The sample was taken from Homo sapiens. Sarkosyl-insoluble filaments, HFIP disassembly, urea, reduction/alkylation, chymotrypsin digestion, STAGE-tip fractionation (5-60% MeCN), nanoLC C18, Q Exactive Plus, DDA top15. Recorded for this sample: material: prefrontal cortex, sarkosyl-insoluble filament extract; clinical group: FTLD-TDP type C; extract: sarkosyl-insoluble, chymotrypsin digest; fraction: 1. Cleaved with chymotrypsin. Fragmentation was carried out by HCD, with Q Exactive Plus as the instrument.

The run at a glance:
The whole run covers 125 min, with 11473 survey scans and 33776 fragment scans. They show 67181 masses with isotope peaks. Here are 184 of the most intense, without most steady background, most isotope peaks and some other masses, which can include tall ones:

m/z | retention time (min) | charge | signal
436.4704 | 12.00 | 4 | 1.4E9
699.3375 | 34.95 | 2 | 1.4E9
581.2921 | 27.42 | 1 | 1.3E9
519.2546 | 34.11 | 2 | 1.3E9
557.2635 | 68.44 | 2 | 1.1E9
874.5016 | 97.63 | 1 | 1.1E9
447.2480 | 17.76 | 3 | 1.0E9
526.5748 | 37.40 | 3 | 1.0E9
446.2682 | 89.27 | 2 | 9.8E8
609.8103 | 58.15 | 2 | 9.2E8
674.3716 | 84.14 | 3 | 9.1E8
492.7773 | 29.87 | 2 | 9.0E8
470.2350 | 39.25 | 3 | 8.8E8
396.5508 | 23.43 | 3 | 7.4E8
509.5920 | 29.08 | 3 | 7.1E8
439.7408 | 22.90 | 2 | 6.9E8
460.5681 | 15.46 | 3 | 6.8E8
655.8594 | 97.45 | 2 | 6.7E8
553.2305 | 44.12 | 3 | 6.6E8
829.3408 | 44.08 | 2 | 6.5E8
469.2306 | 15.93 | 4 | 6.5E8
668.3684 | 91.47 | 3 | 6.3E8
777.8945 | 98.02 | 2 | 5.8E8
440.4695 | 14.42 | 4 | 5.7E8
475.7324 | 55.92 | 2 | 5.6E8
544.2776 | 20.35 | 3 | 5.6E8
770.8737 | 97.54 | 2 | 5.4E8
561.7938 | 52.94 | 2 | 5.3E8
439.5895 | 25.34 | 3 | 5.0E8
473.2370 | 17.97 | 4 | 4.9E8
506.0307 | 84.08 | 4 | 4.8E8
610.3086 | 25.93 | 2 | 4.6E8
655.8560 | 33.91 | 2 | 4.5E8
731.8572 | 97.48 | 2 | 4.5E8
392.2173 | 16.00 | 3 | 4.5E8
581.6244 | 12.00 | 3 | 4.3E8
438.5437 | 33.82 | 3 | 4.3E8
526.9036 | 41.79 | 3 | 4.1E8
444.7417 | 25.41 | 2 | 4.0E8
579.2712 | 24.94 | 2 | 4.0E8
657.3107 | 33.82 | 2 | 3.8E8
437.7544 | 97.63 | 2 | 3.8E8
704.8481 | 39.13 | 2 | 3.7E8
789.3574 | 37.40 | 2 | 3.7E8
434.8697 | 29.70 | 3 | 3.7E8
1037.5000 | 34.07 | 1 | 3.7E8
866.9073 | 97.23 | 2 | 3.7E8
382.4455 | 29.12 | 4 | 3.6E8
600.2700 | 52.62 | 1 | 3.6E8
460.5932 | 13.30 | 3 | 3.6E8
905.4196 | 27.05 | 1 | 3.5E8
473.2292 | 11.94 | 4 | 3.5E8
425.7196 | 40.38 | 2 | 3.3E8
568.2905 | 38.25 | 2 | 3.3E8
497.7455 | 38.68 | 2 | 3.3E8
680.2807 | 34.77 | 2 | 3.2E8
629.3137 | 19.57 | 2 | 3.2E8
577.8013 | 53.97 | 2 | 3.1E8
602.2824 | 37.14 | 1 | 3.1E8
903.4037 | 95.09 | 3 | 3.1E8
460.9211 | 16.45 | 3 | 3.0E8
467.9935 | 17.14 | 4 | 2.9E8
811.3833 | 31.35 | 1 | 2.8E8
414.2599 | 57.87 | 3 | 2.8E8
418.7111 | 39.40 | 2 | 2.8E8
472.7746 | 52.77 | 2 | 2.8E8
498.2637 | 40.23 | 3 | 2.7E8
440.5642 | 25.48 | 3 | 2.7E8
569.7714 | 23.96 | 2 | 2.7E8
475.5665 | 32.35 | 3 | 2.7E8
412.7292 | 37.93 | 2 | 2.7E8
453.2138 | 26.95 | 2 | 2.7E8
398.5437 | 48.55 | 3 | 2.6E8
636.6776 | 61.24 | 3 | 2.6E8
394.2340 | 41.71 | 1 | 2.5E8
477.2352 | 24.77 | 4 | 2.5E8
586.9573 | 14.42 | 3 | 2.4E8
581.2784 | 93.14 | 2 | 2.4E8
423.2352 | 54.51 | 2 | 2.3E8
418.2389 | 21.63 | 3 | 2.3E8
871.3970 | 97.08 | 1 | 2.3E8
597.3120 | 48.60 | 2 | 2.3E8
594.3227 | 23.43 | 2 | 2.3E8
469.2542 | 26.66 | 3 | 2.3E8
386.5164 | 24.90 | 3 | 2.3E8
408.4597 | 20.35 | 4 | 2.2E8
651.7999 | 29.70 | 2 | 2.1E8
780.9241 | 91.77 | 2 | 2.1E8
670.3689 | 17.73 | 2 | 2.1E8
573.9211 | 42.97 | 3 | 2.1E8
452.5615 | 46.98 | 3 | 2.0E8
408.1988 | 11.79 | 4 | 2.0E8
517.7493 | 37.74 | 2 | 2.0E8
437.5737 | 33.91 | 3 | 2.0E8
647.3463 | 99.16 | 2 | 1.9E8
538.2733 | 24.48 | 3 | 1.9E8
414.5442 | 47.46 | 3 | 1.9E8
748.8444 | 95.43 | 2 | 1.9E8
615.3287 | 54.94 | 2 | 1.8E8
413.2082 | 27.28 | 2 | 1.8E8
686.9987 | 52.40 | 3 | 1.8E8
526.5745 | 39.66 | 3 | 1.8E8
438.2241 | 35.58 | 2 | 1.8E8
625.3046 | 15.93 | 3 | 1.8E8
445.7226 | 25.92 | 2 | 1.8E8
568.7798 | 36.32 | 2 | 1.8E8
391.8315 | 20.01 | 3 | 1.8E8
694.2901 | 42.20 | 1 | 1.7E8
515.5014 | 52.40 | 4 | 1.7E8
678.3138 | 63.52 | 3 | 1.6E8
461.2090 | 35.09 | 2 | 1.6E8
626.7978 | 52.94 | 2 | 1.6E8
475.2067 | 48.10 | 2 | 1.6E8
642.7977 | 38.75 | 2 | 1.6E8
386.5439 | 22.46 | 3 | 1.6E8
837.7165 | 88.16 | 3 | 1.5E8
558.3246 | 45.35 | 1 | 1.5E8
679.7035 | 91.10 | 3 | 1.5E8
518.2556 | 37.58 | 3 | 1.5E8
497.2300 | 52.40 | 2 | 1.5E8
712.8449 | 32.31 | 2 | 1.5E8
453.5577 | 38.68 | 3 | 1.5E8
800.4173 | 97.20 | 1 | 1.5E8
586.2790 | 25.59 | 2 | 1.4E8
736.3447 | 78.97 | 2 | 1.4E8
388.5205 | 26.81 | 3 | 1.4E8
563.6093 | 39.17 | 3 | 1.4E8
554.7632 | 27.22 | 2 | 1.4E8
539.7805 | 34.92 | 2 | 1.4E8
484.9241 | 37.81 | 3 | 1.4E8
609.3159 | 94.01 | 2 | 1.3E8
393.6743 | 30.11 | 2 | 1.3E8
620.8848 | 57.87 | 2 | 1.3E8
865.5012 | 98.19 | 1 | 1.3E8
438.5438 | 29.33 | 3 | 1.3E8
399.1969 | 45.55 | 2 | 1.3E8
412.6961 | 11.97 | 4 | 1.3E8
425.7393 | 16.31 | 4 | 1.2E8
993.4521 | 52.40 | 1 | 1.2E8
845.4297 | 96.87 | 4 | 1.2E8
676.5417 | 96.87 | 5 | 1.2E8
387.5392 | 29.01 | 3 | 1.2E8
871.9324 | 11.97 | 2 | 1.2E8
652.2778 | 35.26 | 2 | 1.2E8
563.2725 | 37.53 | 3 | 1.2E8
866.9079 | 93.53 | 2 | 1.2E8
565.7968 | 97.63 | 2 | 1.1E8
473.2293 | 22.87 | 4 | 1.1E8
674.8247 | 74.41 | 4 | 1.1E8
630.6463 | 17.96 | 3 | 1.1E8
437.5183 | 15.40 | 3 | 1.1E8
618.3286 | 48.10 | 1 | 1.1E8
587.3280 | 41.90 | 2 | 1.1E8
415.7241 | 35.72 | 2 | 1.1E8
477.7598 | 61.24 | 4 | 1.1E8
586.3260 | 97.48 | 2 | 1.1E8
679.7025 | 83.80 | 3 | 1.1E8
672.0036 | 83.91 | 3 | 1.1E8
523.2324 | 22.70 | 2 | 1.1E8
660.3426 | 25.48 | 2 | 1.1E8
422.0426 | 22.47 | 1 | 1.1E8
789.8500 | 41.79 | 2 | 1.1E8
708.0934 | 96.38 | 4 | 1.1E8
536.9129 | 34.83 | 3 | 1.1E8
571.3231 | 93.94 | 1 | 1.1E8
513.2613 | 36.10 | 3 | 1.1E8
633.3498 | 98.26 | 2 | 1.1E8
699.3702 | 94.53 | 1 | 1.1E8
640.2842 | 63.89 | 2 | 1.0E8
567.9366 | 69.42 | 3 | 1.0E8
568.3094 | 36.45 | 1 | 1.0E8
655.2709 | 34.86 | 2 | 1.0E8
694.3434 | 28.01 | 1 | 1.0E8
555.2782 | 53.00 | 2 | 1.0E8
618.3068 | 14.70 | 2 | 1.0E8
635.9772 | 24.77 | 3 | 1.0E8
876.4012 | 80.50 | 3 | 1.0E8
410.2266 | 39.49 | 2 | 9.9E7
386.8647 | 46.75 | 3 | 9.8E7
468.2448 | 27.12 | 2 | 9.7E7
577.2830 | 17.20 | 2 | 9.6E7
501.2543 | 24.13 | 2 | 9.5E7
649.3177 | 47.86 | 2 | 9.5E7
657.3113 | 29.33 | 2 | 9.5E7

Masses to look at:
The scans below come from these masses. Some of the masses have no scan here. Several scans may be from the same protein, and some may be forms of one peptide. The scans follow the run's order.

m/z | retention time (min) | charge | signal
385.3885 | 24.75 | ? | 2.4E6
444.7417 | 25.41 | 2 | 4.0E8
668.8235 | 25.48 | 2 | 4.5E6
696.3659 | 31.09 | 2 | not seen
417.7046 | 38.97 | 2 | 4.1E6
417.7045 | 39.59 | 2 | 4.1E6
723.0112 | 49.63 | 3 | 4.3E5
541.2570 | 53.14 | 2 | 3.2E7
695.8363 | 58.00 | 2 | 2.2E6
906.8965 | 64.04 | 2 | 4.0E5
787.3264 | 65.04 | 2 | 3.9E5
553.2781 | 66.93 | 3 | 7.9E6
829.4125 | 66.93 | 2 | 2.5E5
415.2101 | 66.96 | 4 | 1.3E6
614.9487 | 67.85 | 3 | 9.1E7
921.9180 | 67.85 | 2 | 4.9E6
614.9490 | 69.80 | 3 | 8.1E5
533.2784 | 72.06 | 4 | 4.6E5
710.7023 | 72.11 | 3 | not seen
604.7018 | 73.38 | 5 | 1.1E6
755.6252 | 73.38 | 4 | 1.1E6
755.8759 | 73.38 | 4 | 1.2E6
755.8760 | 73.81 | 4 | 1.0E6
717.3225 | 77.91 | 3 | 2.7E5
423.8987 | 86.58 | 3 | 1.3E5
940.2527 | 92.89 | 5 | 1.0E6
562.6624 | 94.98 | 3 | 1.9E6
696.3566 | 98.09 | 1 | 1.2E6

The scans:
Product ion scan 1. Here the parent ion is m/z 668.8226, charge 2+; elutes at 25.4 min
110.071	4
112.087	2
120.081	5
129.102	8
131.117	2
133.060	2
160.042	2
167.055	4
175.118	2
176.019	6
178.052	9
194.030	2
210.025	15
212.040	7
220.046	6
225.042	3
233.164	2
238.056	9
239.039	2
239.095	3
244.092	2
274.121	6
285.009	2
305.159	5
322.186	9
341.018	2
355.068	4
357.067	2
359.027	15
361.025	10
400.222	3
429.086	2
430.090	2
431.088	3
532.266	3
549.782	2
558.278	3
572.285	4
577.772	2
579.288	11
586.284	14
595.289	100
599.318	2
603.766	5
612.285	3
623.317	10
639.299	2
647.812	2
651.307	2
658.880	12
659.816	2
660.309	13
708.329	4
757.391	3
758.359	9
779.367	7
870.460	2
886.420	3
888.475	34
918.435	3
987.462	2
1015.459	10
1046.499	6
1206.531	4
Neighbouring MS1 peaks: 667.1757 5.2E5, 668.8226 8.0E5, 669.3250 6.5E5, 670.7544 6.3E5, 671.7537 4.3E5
Ion assignments:
112.087	immonium R-NH3
120.081	immonium F
274.121	b2
305.159	y2-NH3
322.186	y2
532.266	y9^2+
558.278	b4
577.772	b10-NH3^2+
579.288	y5
586.284	b10^2+
603.766	y10-NH3^2+
612.285	y10^2+
659.816	precursor-H2O^2+
660.309	precursor-NH3^2+
708.329	y6
758.359	b6
779.367	y7
886.420	b8
918.435	y8-NH3
987.462	a9
1015.459	b9
1046.499	y9-NH3
1206.531	y10-NH3
Candidates, best first:
- IC(cam)QRAEGAERF, 99%
From: Endonuclease domain-containing 1 protein (ENDOD1, O94919)

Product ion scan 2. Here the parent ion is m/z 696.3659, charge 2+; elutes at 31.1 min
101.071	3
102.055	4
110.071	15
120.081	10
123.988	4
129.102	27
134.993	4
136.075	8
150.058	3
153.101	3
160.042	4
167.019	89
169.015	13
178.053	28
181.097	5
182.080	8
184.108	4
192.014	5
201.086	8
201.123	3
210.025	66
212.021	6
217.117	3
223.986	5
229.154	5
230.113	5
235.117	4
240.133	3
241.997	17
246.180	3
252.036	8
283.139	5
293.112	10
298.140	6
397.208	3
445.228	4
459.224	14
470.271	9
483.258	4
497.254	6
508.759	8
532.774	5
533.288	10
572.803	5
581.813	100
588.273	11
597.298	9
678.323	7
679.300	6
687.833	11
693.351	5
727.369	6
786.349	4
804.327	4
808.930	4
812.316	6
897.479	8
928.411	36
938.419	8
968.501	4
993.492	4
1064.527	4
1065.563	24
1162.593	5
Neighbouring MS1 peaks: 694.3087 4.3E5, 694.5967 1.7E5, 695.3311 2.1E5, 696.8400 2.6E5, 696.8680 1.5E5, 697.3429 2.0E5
Ion assignments:
101.071	a2
110.071	immonium H
129.102	y1-H2O
229.154	y2-NH3
230.113	b3
246.180	y2
470.271	y4
533.288	y11^2+
572.803	y12-H2O^2+
581.813	y12^2+
727.369	y7
897.479	y9
968.501	y10
1065.563	y11
Candidates, best first:
- AGTPPAGLAADSHVK, 99%
From: Endonuclease domain-containing 1 protein (ENDOD1, O94919)

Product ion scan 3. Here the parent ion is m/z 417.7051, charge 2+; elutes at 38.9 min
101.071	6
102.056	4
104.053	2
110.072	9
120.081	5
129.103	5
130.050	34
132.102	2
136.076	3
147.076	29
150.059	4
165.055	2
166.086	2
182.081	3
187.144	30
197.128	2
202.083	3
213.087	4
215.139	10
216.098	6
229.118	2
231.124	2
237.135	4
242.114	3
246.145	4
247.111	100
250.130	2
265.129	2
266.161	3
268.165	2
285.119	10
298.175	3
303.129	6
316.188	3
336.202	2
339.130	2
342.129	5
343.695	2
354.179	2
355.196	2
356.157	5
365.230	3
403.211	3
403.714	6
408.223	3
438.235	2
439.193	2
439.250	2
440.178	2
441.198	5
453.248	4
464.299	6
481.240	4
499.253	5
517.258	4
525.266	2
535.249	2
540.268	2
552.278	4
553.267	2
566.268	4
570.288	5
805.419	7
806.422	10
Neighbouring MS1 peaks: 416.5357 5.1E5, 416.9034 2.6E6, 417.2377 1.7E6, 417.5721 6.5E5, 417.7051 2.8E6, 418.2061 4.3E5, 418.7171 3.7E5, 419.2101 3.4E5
Ion assignments:
104.053	immonium M
150.059	y1
187.144	a2
197.128	b2-H2O
215.139	b2
247.111	y2
285.119	TNS-H2O internal
298.175	b3-H2O
303.129	TNS internal
316.188	b3
499.253	b5-H2O
517.258	b5
570.288	b6-H2O
Candidates, best first:
- TLTNSAPM, 99%
From: Endonuclease domain-containing 1 protein (ENDOD1, O94919)

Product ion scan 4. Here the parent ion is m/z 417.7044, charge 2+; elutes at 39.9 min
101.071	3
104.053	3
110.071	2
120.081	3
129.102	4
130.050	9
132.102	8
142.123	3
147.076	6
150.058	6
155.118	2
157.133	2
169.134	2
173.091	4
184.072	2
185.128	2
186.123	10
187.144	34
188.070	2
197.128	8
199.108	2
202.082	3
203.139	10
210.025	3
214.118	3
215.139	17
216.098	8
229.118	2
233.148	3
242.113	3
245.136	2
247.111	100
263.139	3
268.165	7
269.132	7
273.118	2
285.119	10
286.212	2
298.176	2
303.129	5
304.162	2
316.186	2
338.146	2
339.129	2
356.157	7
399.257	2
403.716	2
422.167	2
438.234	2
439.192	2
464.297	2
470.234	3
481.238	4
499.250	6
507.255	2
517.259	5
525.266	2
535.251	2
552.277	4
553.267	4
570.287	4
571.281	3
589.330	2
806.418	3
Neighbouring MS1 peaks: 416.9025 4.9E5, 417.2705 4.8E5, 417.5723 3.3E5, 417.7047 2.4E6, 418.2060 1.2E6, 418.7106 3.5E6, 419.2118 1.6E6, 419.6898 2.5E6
The same precursor as scan 3. The peaks in common include scan 3's b2, b3, b5, y1 and y2.
Ion assignments:
104.053	immonium M
150.058	y1
184.072	NS-H2O internal
187.144	a2
197.128	b2-H2O
202.082	NS internal
215.139	b2
216.098	TN internal
247.111	y2
273.118	NSA internal
285.119	TNS-H2O internal
298.176	b3-H2O
303.129	TNS internal
316.186	b3
499.250	b5-H2O
517.259	b5
570.287	b6-H2O
Candidates, best first:
- TLTNSAPM, 99%
From: Endonuclease domain-containing 1 protein (ENDOD1, O94919)

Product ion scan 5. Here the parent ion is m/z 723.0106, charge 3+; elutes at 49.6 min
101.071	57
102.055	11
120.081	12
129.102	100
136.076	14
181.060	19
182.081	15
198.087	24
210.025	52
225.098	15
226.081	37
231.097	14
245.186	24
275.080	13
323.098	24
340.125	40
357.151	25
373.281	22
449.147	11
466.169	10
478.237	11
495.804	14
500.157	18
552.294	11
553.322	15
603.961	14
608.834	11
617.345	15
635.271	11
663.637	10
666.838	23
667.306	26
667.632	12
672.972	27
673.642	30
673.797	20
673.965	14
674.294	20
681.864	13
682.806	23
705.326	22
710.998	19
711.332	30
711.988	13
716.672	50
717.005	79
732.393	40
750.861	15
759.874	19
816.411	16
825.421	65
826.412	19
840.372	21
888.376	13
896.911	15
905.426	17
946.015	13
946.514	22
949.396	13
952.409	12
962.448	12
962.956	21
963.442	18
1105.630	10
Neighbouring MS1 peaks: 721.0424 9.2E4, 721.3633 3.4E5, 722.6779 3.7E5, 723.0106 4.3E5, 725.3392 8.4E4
Ion assignments:
101.071	a1
102.055	immonium E
225.098	b2-H2O
226.081	b2-NH3
231.097	ET internal
245.186	y2
275.080	NC(cam) internal
340.125	b3-NH3
357.151	b3
373.281	y3
495.804	y8^2+
500.157	b4-NH3
553.322	y9^2+
603.961	y15^3+
608.834	y10-NH3^2+
617.345	y10^2+
681.864	y11^2+
716.672	precursor-H2O^3+
717.005	precursor-NH3^3+
732.393	y12^2+
816.411	y14-H2O^2+
825.421	y14^2+
888.376	b15-H2O^2+
905.426	y15^2+
952.409	b16-H2O^2+
962.448	y16^2+
962.956	y16^2+ M+1
1105.630	y9
Candidates, best first:
- QNNC(cam)GETEQDTEKMKKIL as its M+1 isotope, 99%
From: Endonuclease domain-containing 1 protein (ENDOD1, O94919)

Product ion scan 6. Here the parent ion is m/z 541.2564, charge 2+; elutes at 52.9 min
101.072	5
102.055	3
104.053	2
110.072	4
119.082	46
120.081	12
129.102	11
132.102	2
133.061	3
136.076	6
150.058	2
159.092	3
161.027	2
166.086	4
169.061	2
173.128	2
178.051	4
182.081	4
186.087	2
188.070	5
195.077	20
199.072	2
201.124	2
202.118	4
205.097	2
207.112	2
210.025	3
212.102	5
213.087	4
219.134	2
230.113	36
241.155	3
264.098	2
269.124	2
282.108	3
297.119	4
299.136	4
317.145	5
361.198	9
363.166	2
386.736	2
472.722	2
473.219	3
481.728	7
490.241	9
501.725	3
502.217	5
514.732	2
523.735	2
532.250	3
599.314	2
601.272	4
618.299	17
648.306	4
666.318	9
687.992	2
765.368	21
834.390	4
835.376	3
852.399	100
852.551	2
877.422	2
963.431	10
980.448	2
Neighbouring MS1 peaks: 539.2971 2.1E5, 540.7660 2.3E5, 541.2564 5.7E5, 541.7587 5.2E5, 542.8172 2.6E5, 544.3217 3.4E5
Ion assignments:
101.072	immonium Q
102.055	immonium E
120.081	immonium F
159.092	immonium W
202.118	a2
205.097	y1
212.102	b2-H2O
213.087	b2-NH3
230.113	b2
299.136	b3-H2O
317.145	b3
361.198	y2
363.166	QSF internal
473.219	y3-NH3
481.728	y7-H2O^2+
490.241	y3
532.250	precursor-H2O^2+
601.272	y4-NH3
618.299	y4
765.368	y5
834.390	y6-H2O
835.376	y6-NH3
852.399	y6
877.422	b7
963.431	y7-NH3
Candidates, best first:
- TQSFQERW, 99%
From: Endonuclease domain-containing 1 protein (ENDOD1, O94919)

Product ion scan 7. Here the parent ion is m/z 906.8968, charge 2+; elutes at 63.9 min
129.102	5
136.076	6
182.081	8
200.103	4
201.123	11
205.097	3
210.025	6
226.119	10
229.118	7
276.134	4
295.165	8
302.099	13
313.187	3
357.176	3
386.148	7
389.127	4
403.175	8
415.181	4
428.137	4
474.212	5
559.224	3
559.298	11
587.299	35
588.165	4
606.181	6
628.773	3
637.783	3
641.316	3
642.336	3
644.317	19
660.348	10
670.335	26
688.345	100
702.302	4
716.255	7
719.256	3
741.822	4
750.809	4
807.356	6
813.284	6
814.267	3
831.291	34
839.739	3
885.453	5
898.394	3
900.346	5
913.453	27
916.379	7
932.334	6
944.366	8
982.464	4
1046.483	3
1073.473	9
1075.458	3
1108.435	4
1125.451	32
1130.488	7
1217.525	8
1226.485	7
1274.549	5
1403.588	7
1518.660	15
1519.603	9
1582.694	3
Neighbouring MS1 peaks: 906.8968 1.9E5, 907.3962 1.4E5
Ion assignments:
136.076	immonium Y
182.081	y1
201.123	DL-CO internal
226.119	PQ internal
229.118	DL internal
295.165	y2
302.099	GED internal
386.148	b3-NH3
389.127	SGED internal
403.175	b3
415.181	GEDL internal
474.212	b4
559.298	a5
587.299	b5
628.773	b12-H2O^2+
637.783	b12^2+
660.348	a6
670.335	b6-H2O
688.345	b6
702.302	b13^2+
750.809	b14-H2O^2+
807.356	b15-H2O^2+
885.453	a8
898.394	precursor-NH3^2+
900.346	y8
913.453	b8
1073.473	b9
1108.435	y10-NH3
1125.451	y10
1130.488	b10
1217.525	b11
1226.485	y11
1274.549	b12
1403.588	b13
1518.660	b14
Candidates, best first:
- MDRALTPQC(cam)GSGEDLY, 99%
From: Endonuclease domain-containing 1 protein (ENDOD1, O94919)

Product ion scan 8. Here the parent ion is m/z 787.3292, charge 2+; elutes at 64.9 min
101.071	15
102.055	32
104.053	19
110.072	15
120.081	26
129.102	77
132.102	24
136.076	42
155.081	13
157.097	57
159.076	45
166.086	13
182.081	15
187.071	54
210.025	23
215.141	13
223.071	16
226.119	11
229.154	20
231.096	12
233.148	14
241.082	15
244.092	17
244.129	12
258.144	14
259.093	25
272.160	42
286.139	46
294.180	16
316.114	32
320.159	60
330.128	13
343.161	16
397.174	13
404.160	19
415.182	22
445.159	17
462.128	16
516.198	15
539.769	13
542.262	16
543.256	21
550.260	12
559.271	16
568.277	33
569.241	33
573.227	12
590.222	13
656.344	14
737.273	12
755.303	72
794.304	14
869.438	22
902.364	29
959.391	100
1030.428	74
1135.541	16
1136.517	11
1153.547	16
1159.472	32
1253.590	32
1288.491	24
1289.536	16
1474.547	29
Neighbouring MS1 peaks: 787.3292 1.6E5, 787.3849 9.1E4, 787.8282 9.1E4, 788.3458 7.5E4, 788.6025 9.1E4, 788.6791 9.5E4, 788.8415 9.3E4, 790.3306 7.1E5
Ion assignments:
102.055	immonium E
120.081	immonium F
129.102	a2
157.097	b2
166.086	y1
258.144	a3
286.139	b3
294.180	y2
316.114	GEE internal
330.128	EEA internal
397.174	b4-H2O
404.160	C(cam)DK internal
415.182	b4
445.159	GEEE internal
462.128	GEC(cam)D internal
569.241	y4
755.303	y6
902.364	y7
959.391	y8
1030.428	y9
1159.472	y10
Candidates, best first:
- VGEEEAGFGEC(cam)DKF, 99%
From: Endonuclease domain-containing 1 protein (ENDOD1, O94919)

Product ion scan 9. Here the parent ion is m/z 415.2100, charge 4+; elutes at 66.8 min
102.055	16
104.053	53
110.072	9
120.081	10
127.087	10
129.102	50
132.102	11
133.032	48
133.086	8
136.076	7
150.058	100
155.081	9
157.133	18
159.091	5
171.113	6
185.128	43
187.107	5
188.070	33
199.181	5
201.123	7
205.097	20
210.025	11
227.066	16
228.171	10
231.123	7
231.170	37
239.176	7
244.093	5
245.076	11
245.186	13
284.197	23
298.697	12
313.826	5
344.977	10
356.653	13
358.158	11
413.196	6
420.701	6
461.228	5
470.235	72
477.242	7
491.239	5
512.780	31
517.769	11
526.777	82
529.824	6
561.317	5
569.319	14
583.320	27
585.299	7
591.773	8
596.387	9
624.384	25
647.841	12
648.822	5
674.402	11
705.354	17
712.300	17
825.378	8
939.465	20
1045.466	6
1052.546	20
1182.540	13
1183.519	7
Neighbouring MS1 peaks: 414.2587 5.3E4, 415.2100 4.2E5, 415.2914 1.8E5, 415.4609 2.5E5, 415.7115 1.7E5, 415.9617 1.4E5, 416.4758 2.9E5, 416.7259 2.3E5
Ion assignments:
102.055	immonium E
104.053	immonium M
110.072	immonium H
150.058	y1
228.171	b2
313.826	b8^3+
358.158	IED internal
461.228	b8-H2O^2+
470.235	b8^2+
517.769	b9-H2O^2+
526.777	b9^2+
583.320	b10^2+
647.841	b11^2+
705.354	b12^2+
939.465	b8
1052.546	b9
Candidates, best first:
- VKHTRDSDIIEDVM, 98%
From: Endonuclease domain-containing 1 protein (ENDOD1, O94919)

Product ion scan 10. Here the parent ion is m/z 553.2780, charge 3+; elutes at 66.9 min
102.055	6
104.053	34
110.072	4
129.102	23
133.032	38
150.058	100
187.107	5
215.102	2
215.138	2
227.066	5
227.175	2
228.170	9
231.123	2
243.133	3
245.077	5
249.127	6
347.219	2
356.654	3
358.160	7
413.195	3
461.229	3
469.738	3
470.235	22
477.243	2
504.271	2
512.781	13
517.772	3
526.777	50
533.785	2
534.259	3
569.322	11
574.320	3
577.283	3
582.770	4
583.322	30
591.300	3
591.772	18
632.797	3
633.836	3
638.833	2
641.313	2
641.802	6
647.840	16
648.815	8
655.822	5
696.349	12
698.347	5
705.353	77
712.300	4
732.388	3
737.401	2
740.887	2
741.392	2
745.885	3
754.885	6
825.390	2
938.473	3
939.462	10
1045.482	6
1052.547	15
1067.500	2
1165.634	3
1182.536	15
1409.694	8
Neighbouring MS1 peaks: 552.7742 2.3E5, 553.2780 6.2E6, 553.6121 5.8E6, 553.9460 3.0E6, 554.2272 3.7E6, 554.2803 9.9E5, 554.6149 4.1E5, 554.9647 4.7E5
The same neutral mass as scan 9, in a different charge state and at about the same time. Recurring here: scan 9's b8, b8^2+, b9, b9^2+, b10^2+, b11^2+, b12^2+ and y1.
Ion assignments:
102.055	immonium E
104.053	immonium M
110.072	immonium H
150.058	y1
187.107	DV-CO internal
215.102	DV internal
215.138	IE-CO internal
227.066	ED-H2O internal
227.175	II internal
228.170	b2
243.133	IE internal
245.077	ED internal
249.127	y2
347.219	b3-H2O
358.160	IED internal
461.229	b8-H2O^2+
470.235	b8^2+
517.772	b9-H2O^2+
526.777	b9^2+
583.322	b10^2+
638.833	b11-H2O^2+
647.840	b11^2+
696.349	b12-H2O^2+
705.353	b12^2+
737.401	b6
745.885	b13-H2O^2+
754.885	b13^2+
939.462	b8
1052.547	b9
1165.634	b10
1409.694	b12
Candidates, best first:
- VKHTRDSDIIEDVM, 99%
From: Endonuclease domain-containing 1 protein (ENDOD1, O94919)

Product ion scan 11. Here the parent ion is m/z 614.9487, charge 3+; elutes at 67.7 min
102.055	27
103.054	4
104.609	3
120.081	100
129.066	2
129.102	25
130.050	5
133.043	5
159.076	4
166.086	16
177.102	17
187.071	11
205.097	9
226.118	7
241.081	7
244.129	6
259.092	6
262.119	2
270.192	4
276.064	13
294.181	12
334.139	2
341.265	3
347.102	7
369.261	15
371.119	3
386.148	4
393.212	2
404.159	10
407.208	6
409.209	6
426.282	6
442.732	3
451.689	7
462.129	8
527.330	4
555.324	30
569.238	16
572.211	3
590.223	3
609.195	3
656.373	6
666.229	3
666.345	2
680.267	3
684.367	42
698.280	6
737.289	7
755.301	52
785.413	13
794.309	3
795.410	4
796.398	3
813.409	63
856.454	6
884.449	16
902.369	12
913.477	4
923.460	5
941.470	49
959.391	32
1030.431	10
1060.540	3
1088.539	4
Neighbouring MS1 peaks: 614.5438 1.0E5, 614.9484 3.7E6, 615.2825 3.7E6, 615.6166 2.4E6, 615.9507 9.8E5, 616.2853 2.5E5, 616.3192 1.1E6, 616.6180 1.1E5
Relative to scan 8, the neutral mass is about 269.18 Da heavier. Recurring here: scan 8's y1, y2, y4, y6, y7, y8 and y9. Shifted by that mass: that scan's b2 to 426.282 (b4 here), b3 to 555.324 (b5 here), b4 to 684.367 (b6 here).
Ion assignments:
102.055	immonium E
120.081	immonium F
129.066	AG internal
133.043	immonium C(cam)
159.076	GE-CO internal
166.086	y1
177.102	GF-CO internal
187.071	GE internal
205.097	GF internal
241.081	EE-H2O internal
244.129	DK internal
259.092	EE internal
262.119	GFG internal
270.192	b2
276.064	C(cam)D internal
294.181	y2
334.139	FGE internal
341.265	a3
347.102	GEC(cam) internal
369.261	b3
404.159	C(cam)DK internal
407.208	b7^2+
409.209	y3
426.282	b4
451.689	y7^2+
462.129	GEC(cam)D internal
527.330	a5
555.324	b5
569.238	y4
656.373	a6
680.267	y5-H2O
684.367	b6
698.280	y5
737.289	y6-H2O
755.301	y6
785.413	a7
813.409	b7
856.454	a8
884.449	b8
902.369	y7
913.477	a9
923.460	b9-H2O
941.470	b9
959.391	y8
1030.431	y9
1060.540	a10
1088.539	b10
Candidates, best first:
- RLVGEEEAGFGEC(cam)DKF, 99%
From: Endonuclease domain-containing 1 protein (ENDOD1, O94919)

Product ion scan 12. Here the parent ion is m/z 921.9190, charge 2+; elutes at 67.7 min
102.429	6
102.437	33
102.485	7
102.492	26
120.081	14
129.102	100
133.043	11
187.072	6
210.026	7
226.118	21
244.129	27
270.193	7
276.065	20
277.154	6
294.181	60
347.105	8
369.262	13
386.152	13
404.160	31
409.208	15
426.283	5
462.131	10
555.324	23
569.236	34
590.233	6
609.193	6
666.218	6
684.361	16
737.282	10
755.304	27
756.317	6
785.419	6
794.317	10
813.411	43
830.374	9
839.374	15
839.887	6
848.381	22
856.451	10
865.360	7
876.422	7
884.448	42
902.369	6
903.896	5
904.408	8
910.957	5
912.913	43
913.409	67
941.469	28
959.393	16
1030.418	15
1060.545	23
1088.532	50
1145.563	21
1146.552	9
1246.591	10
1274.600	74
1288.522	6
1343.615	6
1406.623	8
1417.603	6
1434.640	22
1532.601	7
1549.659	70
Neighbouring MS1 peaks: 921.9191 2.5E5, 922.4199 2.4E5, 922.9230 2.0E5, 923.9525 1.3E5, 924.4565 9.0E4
Same neutral mass as scan 11, in a different charge state and at about the same time. Recurring here: scan 11's b10, y2, y3, y4, y6, y7, y8 and y9.
Ion assignments:
120.081	immonium F
133.043	immonium C(cam)
187.072	GE internal
244.129	DK internal
270.193	b2
276.065	C(cam)D internal
277.154	y2-NH3
294.181	y2
347.105	GEC(cam) internal
369.262	b3
404.160	C(cam)DK internal
409.208	y3
426.283	b4
462.131	GEC(cam)D internal
555.324	b5
569.236	y4
684.361	b6
737.282	y6-H2O
755.304	y6
785.419	a7
813.411	b7
830.374	b15-H2O^2+
839.374	b15^2+
856.451	a8
884.448	b8
902.369	y7
912.913	precursor-H2O^2+
913.409	precursor-NH3^2+
941.469	b9
959.393	y8
1030.418	y9
1060.545	a10
1088.532	b10
1145.563	b11
1274.600	b12
1288.522	y11
1417.603	b13-NH3
1434.640	b13
1549.659	b14
Candidates, best first:
- RLVGEEEAGFGEC(cam)DKF, 99%
From: Endonuclease domain-containing 1 protein (ENDOD1, O94919)

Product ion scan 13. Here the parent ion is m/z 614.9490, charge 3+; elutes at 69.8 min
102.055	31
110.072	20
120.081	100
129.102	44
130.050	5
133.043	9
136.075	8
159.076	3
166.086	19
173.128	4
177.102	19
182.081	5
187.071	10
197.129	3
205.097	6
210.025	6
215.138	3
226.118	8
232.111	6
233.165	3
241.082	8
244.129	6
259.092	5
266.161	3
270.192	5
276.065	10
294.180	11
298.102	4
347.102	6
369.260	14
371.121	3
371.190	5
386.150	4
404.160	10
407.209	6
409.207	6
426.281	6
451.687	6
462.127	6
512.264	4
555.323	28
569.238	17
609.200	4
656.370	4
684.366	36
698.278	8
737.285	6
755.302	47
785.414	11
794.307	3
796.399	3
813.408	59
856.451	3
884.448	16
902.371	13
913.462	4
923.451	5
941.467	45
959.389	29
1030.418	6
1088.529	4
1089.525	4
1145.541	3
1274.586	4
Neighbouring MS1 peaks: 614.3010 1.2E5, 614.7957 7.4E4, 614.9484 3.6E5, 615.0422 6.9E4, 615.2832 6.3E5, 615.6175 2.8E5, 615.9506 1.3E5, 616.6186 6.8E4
Same precursor as scan 11, but 2 min later. Shared peaks include that scan's y3, y4, y5, y6, y7, y7^2+, y8 and y9.
Ion assignments:
102.055	immonium E
120.081	immonium F
133.043	immonium C(cam)
159.076	GE-CO internal
166.086	y1
177.102	GF-CO internal
187.071	GE internal
205.097	GF internal
241.082	EE-H2O internal
244.129	DK internal
259.092	EE internal
270.192	b2
276.065	C(cam)D internal
294.180	y2
347.102	GEC(cam) internal
369.260	b3
404.160	C(cam)DK internal
407.209	b7^2+
409.207	y3
426.281	b4
451.687	y7^2+
462.127	GEC(cam)D internal
555.323	b5
569.238	y4
656.370	a6
684.366	b6
698.278	y5
737.285	y6-H2O
755.302	y6
785.414	a7
813.408	b7
856.451	a8
884.448	b8
902.371	y7
923.451	b9-H2O
941.467	b9
959.389	y8
1030.418	y9
1088.529	b10
1089.525	b10 M+1
1274.586	b12
Candidates, best first:
- RLVGEEEAGFGEC(cam)DKF, 99%
From: Endonuclease domain-containing 1 protein (ENDOD1, O94919)

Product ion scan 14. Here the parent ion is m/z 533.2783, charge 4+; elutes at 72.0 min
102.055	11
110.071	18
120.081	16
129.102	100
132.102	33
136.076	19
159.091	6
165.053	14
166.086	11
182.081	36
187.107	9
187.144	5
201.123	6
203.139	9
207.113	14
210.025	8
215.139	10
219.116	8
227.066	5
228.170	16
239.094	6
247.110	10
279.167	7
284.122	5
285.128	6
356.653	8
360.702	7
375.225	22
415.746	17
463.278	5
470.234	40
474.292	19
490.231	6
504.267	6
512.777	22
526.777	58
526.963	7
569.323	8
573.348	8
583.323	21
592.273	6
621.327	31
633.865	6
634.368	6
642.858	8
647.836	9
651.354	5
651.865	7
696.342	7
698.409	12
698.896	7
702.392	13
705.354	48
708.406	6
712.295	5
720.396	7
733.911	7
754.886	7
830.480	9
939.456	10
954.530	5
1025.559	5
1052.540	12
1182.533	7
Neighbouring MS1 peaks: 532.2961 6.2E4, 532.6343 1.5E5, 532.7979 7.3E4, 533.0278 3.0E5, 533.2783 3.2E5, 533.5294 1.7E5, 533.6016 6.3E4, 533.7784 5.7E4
Ion assignments:
102.055	immonium E
110.071	immonium H
132.102	y1
219.116	VM(ox)-CO internal
228.170	b2
247.110	VM(ox) internal
360.702	y6^2+
375.225	y3
470.234	b8^2+
474.292	y4
490.231	M(ox)VKD internal
526.777	b9^2+
583.323	b10^2+
621.327	y5
647.836	b11^2+
696.342	b12-H2O^2+
702.392	y6-H2O
705.354	b12^2+
720.396	y6
754.886	b13^2+
939.456	b8
1052.540	b9
Candidates, best first:
- VKHTRDSDIIEDVM(ox)VKDL as its M+1 isotope, 98%
From: Endonuclease domain-containing 1 protein (ENDOD1, O94919)

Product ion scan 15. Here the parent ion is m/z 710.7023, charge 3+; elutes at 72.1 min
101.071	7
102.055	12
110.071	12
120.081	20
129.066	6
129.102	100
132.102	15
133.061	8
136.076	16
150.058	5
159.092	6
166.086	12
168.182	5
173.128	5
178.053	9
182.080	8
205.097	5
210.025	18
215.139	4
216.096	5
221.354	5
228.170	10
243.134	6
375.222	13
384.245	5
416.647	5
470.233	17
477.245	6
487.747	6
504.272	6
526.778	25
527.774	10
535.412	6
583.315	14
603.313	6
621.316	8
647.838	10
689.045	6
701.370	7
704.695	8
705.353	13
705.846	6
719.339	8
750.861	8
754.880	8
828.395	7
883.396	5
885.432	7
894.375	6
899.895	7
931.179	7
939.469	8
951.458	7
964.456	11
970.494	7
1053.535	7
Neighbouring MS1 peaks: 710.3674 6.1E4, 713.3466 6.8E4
Ion assignments:
102.055	immonium E
110.071	immonium H
132.102	y1
228.170	b2
375.222	y3
470.233	b8^2+
526.778	b9^2+
583.315	b10^2+
603.313	y5-H2O
621.316	y5
647.838	b11^2+
704.695	precursor-NH3^3+
705.353	b12^2+
754.880	b13^2+
828.395	b14^2+
939.469	b8
951.458	y16^2+
964.456	y8
Candidates, best first:
- VKHTRDSDIIEDVM(ox)VKDL as its M+1 isotope, 99%
From: Endonuclease domain-containing 1 protein (ENDOD1, O94919)

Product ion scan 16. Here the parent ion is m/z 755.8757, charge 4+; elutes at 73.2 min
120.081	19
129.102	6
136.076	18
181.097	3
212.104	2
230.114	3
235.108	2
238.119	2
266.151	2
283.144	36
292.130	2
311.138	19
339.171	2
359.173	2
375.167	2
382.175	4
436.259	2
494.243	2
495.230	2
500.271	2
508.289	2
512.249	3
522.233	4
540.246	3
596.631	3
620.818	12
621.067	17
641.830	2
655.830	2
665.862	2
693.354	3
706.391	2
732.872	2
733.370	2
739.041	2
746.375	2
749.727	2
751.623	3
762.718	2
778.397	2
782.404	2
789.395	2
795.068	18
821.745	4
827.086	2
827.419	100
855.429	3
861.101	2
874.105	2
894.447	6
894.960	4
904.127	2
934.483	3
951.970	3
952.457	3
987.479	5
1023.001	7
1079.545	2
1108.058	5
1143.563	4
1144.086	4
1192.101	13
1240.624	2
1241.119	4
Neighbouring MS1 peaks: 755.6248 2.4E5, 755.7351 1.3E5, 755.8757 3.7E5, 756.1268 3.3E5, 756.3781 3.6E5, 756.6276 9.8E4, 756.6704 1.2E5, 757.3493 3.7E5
Ion assignments:
120.081	immonium F
136.076	immonium Y
212.104	AGT-H2O internal
230.114	AGT internal
235.108	YA internal
266.151	PPA internal
283.144	a2
292.130	YAG internal
311.138	b2
382.175	b3
512.249	a5
522.233	b5-H2O
540.246	b5
596.631	y15^3+
732.872	y12^2+
733.370	y12^2+ M+1
739.041	y20^3+
762.718	y21^3+
782.404	y13^2+
795.068	y22^3+
827.419	y23^3+
861.101	y24^3+
894.447	y15^2+
951.970	y16^2+
987.479	y17^2+
1023.001	y18^2+
1079.545	y19^2+
1108.058	y20^2+
1143.563	y21^2+
1192.101	y22^2+
1240.624	y23^2+
1241.119	y23^2+ M+1
Candidates, best first:
- FYAGTPPAGLAADSHVKIC(cam)QRAEGAERF as its M+1 isotope, 99%
From: Endonuclease domain-containing 1 protein (ENDOD1, O94919)

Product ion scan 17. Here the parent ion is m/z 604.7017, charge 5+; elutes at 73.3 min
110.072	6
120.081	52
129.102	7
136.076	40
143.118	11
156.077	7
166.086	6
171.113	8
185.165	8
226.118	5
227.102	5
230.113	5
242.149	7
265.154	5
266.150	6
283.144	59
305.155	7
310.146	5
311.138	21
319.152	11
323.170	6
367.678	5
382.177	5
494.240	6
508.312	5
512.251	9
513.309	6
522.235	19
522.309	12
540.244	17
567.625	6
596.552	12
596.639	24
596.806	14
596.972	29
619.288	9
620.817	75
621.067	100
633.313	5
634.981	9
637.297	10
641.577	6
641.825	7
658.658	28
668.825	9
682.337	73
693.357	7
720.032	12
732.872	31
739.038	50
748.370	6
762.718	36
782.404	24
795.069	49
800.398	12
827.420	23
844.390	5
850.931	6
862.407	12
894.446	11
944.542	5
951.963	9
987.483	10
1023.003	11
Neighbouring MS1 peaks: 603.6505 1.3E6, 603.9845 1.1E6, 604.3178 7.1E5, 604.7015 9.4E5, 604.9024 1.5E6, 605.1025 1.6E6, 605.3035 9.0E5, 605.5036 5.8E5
Ion assignments:
110.072	immonium H
120.081	immonium F
136.076	immonium Y
143.118	GL-CO internal
166.086	y1
171.113	GL internal
226.118	y3^2+
230.113	AGT internal
242.149	AGL internal
266.150	PPA internal
283.144	a2
311.138	b2
323.170	PPAG internal
382.177	b3
512.251	a5
522.235	b5-H2O
540.244	b5
567.625	y14^3+
596.639	y15^3+
596.972	y15^3+ M+1
619.288	b6-H2O
634.981	y16^3+
637.297	b6
658.658	y17^3+
668.825	y11^2+
682.337	y18^3+
720.032	y19^3+
732.872	y12^2+
739.038	y20^3+
762.718	y21^3+
782.404	y13^2+
795.069	y22^3+
827.420	y23^3+
844.390	b9-H2O
850.931	y14^2+
862.407	b9
894.446	y15^2+
951.963	y16^2+
987.483	y17^2+
1023.003	y18^2+
Candidates, best first:
- FYAGTPPAGLAADSHVKIC(cam)QRAEGAERF, 99%
From: Endonuclease domain-containing 1 protein (ENDOD1, O94919)

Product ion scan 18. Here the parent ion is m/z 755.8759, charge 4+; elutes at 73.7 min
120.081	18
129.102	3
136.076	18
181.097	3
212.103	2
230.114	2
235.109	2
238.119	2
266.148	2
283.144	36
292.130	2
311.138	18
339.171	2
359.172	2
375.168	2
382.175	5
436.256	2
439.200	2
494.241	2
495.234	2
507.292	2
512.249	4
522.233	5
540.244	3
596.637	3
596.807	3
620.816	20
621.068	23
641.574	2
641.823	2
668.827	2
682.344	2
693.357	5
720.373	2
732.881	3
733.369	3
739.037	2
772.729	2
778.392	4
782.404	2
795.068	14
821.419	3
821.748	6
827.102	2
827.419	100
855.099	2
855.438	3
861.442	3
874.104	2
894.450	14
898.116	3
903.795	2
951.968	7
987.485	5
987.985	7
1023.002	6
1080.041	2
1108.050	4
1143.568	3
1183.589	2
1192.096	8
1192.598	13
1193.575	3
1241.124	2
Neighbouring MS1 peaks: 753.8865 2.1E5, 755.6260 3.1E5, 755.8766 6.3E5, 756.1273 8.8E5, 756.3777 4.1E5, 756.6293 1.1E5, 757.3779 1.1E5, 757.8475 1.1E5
Ion assignments:
120.081	immonium F
136.076	immonium Y
212.103	AGT-H2O internal
230.114	AGT internal
235.109	YA internal
266.148	PPA internal
283.144	a2
292.130	YAG internal
311.138	b2
382.175	b3
436.256	PPAGL internal
439.200	b4
507.292	PPAGLA internal
512.249	a5
522.233	b5-H2O
540.244	b5
596.637	y15^3+
668.827	y11^2+
682.344	y18^3+
732.881	y12^2+
739.037	y20^3+
778.392	b16^2+
782.404	y13^2+
795.068	y22^3+
827.419	y23^3+
894.450	y15^2+
903.795	y26^3+
951.968	y16^2+
987.485	y17^2+
987.985	y17^2+ M+1
1023.002	y18^2+
1108.050	y20^2+
1143.568	y21^2+
1183.589	y22-NH3^2+
1192.096	y22^2+
1192.598	y22^2+ M+1
Candidates, best first:
- FYAGTPPAGLAADSHVKIC(cam)QRAEGAERF as its M+1 isotope, 99%
From: Endonuclease domain-containing 1 protein (ENDOD1, O94919)

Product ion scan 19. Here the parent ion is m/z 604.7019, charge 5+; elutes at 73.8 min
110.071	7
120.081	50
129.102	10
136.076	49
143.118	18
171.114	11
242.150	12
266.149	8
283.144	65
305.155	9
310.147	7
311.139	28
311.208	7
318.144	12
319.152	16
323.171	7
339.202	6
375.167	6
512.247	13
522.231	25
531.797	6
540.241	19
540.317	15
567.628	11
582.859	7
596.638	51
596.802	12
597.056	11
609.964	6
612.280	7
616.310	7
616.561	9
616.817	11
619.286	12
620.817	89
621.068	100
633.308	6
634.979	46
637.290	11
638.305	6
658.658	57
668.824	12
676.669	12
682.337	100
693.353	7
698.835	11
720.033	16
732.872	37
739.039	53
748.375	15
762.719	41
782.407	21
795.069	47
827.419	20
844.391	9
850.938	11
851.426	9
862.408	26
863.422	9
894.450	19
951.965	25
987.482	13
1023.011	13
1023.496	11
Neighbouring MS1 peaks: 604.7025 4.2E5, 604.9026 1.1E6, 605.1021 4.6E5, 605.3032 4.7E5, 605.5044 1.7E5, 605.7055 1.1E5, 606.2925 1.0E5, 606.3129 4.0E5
Same precursor as scan 17. Recurring here: scan 17's y17^3+, y18^2+, y18^3+, y19^3+, y20^3+, y21^3+, y22^3+ and y23^3+.
Ion assignments:
110.071	immonium H
120.081	immonium F
136.076	immonium Y
143.118	GL-CO internal
171.114	GL internal
242.150	AGL internal
266.149	PPA internal
283.144	a2
311.139	b2
323.171	PPAG internal
339.202	PAGL internal
512.247	a5
522.231	b5-H2O
540.241	b5
567.628	y14^3+
596.638	y15^3+
612.280	y10^2+
619.286	b6-H2O
634.979	y16^3+
658.658	y17^3+
668.824	y11^2+
682.337	y18^3+
720.033	y19^3+
732.872	y12^2+
739.039	y20^3+
762.719	y21^3+
782.407	y13^2+
795.069	y22^3+
827.419	y23^3+
844.391	b9-H2O
850.938	y14^2+
862.408	b9
894.450	y15^2+
951.965	y16^2+
987.482	y17^2+
1023.011	y18^2+
Candidates, best first:
- FYAGTPPAGLAADSHVKIC(cam)QRAEGAERF, 99%
From: Endonuclease domain-containing 1 protein (ENDOD1, O94919)

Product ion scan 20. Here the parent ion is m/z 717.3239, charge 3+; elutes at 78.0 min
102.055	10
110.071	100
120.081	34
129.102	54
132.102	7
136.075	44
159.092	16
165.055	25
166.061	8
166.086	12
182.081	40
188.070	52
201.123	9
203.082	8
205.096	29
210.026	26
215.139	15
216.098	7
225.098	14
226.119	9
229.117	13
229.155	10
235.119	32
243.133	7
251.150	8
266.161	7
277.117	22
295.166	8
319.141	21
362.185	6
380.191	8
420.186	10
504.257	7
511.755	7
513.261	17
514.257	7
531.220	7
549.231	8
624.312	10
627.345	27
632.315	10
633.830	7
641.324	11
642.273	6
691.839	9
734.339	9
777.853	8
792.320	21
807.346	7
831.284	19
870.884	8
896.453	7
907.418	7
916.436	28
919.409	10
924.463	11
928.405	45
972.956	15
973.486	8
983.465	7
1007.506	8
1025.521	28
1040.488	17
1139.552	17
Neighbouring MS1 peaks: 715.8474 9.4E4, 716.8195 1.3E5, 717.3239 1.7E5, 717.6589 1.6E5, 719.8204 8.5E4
Relative to scan 7, the neutral mass is about 337.17 Da heavier. The peaks in common include that scan's y1 and y2. Shifted by that mass, divided by the ion's charge: scan 7's b5 to 924.463 (b8 here), b6 to 1025.521 (b9 here), b13^2+ to 870.884 (b16^2+ here).
Ion assignments:
102.055	immonium E
110.071	immonium H
136.075	immonium Y
182.081	y1
225.098	b2
235.119	b4^2+
295.166	y2
504.257	b9-H2O^2+
513.261	b9^2+
734.339	b13^2+
777.853	b14^2+
870.884	b16^2+
919.409	b17-H2O^2+
924.463	b8
928.405	b17^2+
1007.506	b9-H2O
1025.521	b9
Candidates, best first:
- HSLMDRALTPQC(cam)GSGEDLY, 99%
From: Endonuclease domain-containing 1 protein (ENDOD1, O94919)

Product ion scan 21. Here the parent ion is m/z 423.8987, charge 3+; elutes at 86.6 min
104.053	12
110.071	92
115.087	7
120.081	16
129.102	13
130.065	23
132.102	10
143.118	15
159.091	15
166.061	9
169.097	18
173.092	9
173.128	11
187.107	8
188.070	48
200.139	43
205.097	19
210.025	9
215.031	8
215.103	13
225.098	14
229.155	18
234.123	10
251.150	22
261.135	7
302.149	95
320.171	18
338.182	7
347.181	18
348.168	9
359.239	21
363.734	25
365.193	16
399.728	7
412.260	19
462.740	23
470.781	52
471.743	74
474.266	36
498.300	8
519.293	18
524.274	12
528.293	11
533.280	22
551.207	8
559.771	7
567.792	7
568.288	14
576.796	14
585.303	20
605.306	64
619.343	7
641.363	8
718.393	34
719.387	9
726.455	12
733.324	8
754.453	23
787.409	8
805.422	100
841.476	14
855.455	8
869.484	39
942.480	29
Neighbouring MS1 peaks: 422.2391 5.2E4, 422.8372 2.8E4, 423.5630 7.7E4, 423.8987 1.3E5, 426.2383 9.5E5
Ion assignments:
104.053	immonium M
110.071	immonium H
132.102	y1
225.098	HS internal
251.150	LH internal
320.171	LHS-H2O internal
338.182	LHS internal
359.239	y3
365.193	NLH internal
462.740	y8-H2O^2+
471.743	y8^2+
474.266	y4
533.280	b5-H2O
576.796	y10-NH3^2+
585.303	y10^2+
605.306	y5
718.393	y6
787.409	y7-H2O
805.422	y7
942.480	y8
Candidates, best first:
- VNLHSLMDRAL as its M+1 isotope, 99%
From: Endonuclease domain-containing 1 protein (ENDOD1, O94919)

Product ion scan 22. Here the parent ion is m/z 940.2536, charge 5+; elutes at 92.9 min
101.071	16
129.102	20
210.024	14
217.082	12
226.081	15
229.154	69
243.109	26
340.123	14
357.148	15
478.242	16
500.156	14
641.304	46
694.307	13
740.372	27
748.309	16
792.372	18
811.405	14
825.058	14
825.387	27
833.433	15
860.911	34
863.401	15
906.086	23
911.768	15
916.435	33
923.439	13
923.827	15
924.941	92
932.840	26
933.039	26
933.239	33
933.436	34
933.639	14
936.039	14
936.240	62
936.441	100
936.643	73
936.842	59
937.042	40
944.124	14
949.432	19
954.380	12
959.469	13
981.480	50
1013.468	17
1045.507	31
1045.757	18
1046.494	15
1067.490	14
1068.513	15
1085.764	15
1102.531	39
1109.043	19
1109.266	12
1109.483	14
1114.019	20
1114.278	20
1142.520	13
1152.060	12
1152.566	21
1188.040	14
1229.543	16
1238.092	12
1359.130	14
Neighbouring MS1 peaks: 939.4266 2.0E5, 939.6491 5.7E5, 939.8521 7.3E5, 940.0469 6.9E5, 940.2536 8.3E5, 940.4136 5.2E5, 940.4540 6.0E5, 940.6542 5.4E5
Ion assignments:
101.071	a1
226.081	b2-NH3
229.154	y2
243.109	b2
340.123	b3-NH3
357.148	b3
500.156	b4-NH3
833.433	y8
860.911	y15^2+
911.768	b23^3+
916.435	y16-NH3^2+
924.941	y16^2+
936.039	precursor-H2O^5+
936.240	precursor-NH3^5+
936.441	precursor-NH3^5+ M+1
936.643	precursor-NH3^5+ M+2
936.842	precursor-NH3^5+ M+3
981.480	y17^2+
1045.507	y18^2+
1102.531	y19^2+
1152.060	y20^2+
1152.566	y20^2+ M+1
1188.040	b20-NH3^2+
Candidates, best first:
- QNNC(cam)GETEQDTEKM(ox)KKILEVVNQIQDEERMVQSQKSSSPL as its M+3 isotope, 85%
- something else, 15%
From: Endonuclease domain-containing 1 protein (ENDOD1, O94919)

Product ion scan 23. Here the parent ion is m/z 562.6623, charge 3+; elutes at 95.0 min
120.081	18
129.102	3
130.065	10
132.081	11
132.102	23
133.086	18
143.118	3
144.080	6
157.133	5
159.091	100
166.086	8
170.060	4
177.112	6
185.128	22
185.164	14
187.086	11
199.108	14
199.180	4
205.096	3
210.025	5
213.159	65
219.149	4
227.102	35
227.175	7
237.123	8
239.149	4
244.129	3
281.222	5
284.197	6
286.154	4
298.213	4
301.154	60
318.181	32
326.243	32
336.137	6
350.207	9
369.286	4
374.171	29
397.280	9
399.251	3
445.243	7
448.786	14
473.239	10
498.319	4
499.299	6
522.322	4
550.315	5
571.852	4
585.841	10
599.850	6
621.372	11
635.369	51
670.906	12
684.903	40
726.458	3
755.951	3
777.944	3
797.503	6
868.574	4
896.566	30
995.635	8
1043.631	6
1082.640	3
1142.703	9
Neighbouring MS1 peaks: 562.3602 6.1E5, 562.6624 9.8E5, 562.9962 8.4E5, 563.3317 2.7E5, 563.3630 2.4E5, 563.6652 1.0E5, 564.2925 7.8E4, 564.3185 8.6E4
Ion assignments:
120.081	b2-NH3^2+
132.102	y1
159.091	immonium W
239.149	b2-NH3
318.181	y2
374.171	PEF internal
399.251	b7^2+
448.786	b8^2+
473.239	VPEF internal
499.299	b4
635.369	b11^2+
684.903	b12^2+
726.458	b6
777.944	b13^2+
797.503	b7
868.574	a8
896.566	b8
Candidates, best first:
- RVKDKVAVPEFVWL, 99%
From: Endonuclease domain-containing 1 protein (ENDOD1, O94919)

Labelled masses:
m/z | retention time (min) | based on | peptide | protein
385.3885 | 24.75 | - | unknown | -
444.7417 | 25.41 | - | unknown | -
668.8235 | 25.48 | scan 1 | IC(cam)QRAEGAERF | ENDOD1
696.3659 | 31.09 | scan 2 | AGTPPAGLAADSHVK | ENDOD1
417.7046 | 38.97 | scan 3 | TLTNSAPM | ENDOD1
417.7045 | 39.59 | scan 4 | TLTNSAPM | ENDOD1
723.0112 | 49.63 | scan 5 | QNNC(cam)GETEQDTEKMKKIL as its M+1 isotope | ENDOD1
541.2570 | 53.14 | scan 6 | TQSFQERW | ENDOD1
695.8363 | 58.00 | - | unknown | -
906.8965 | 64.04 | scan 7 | MDRALTPQC(cam)GSGEDLY | ENDOD1
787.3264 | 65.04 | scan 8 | VGEEEAGFGEC(cam)DKF | ENDOD1
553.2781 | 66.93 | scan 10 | VKHTRDSDIIEDVM | ENDOD1
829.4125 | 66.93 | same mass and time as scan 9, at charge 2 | VKHTRDSDIIEDVM | ENDOD1
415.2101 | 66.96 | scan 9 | VKHTRDSDIIEDVM | ENDOD1
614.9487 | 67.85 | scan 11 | RLVGEEEAGFGEC(cam)DKF | ENDOD1
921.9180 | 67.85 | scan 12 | RLVGEEEAGFGEC(cam)DKF | ENDOD1
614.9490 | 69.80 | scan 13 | RLVGEEEAGFGEC(cam)DKF | ENDOD1
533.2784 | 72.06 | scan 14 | VKHTRDSDIIEDVM(ox)VKDL as its M+1 isotope | ENDOD1
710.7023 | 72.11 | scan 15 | VKHTRDSDIIEDVM(ox)VKDL as its M+1 isotope | ENDOD1
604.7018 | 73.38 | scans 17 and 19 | FYAGTPPAGLAADSHVKIC(cam)QRAEGAERF | ENDOD1
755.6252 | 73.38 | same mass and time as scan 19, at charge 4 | FYAGTPPAGLAADSHVKIC(cam)QRAEGAERF | ENDOD1
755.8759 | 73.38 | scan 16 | FYAGTPPAGLAADSHVKIC(cam)QRAEGAERF as its M+1 isotope | ENDOD1
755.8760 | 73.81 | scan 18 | FYAGTPPAGLAADSHVKIC(cam)QRAEGAERF as its M+1 isotope | ENDOD1
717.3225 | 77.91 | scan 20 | HSLMDRALTPQC(cam)GSGEDLY | ENDOD1
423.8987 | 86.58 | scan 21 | VNLHSLMDRAL as its M+1 isotope | ENDOD1
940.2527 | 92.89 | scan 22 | QNNC(cam)GETEQDTEKM(ox)KKILEVVNQIQDEERMVQSQKSSSPL as its M+3 isotope | ENDOD1
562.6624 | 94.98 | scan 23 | RVKDKVAVPEFVWL | ENDOD1
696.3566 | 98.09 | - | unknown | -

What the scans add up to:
- Scans 1, 2, 3, 4, 5, 6, 7, 8, 9, 10, 11, 12, 13, 14, 15, 16, 17, 18, 19, 20, 21, 22 and 23: 15 peptides of Endonuclease domain-containing 1 protein (ENDOD1, O94919). These scans cover residues 22-65, 159-174, 176-197, 208-221, 237-254 and 266-305 of its 500 residues.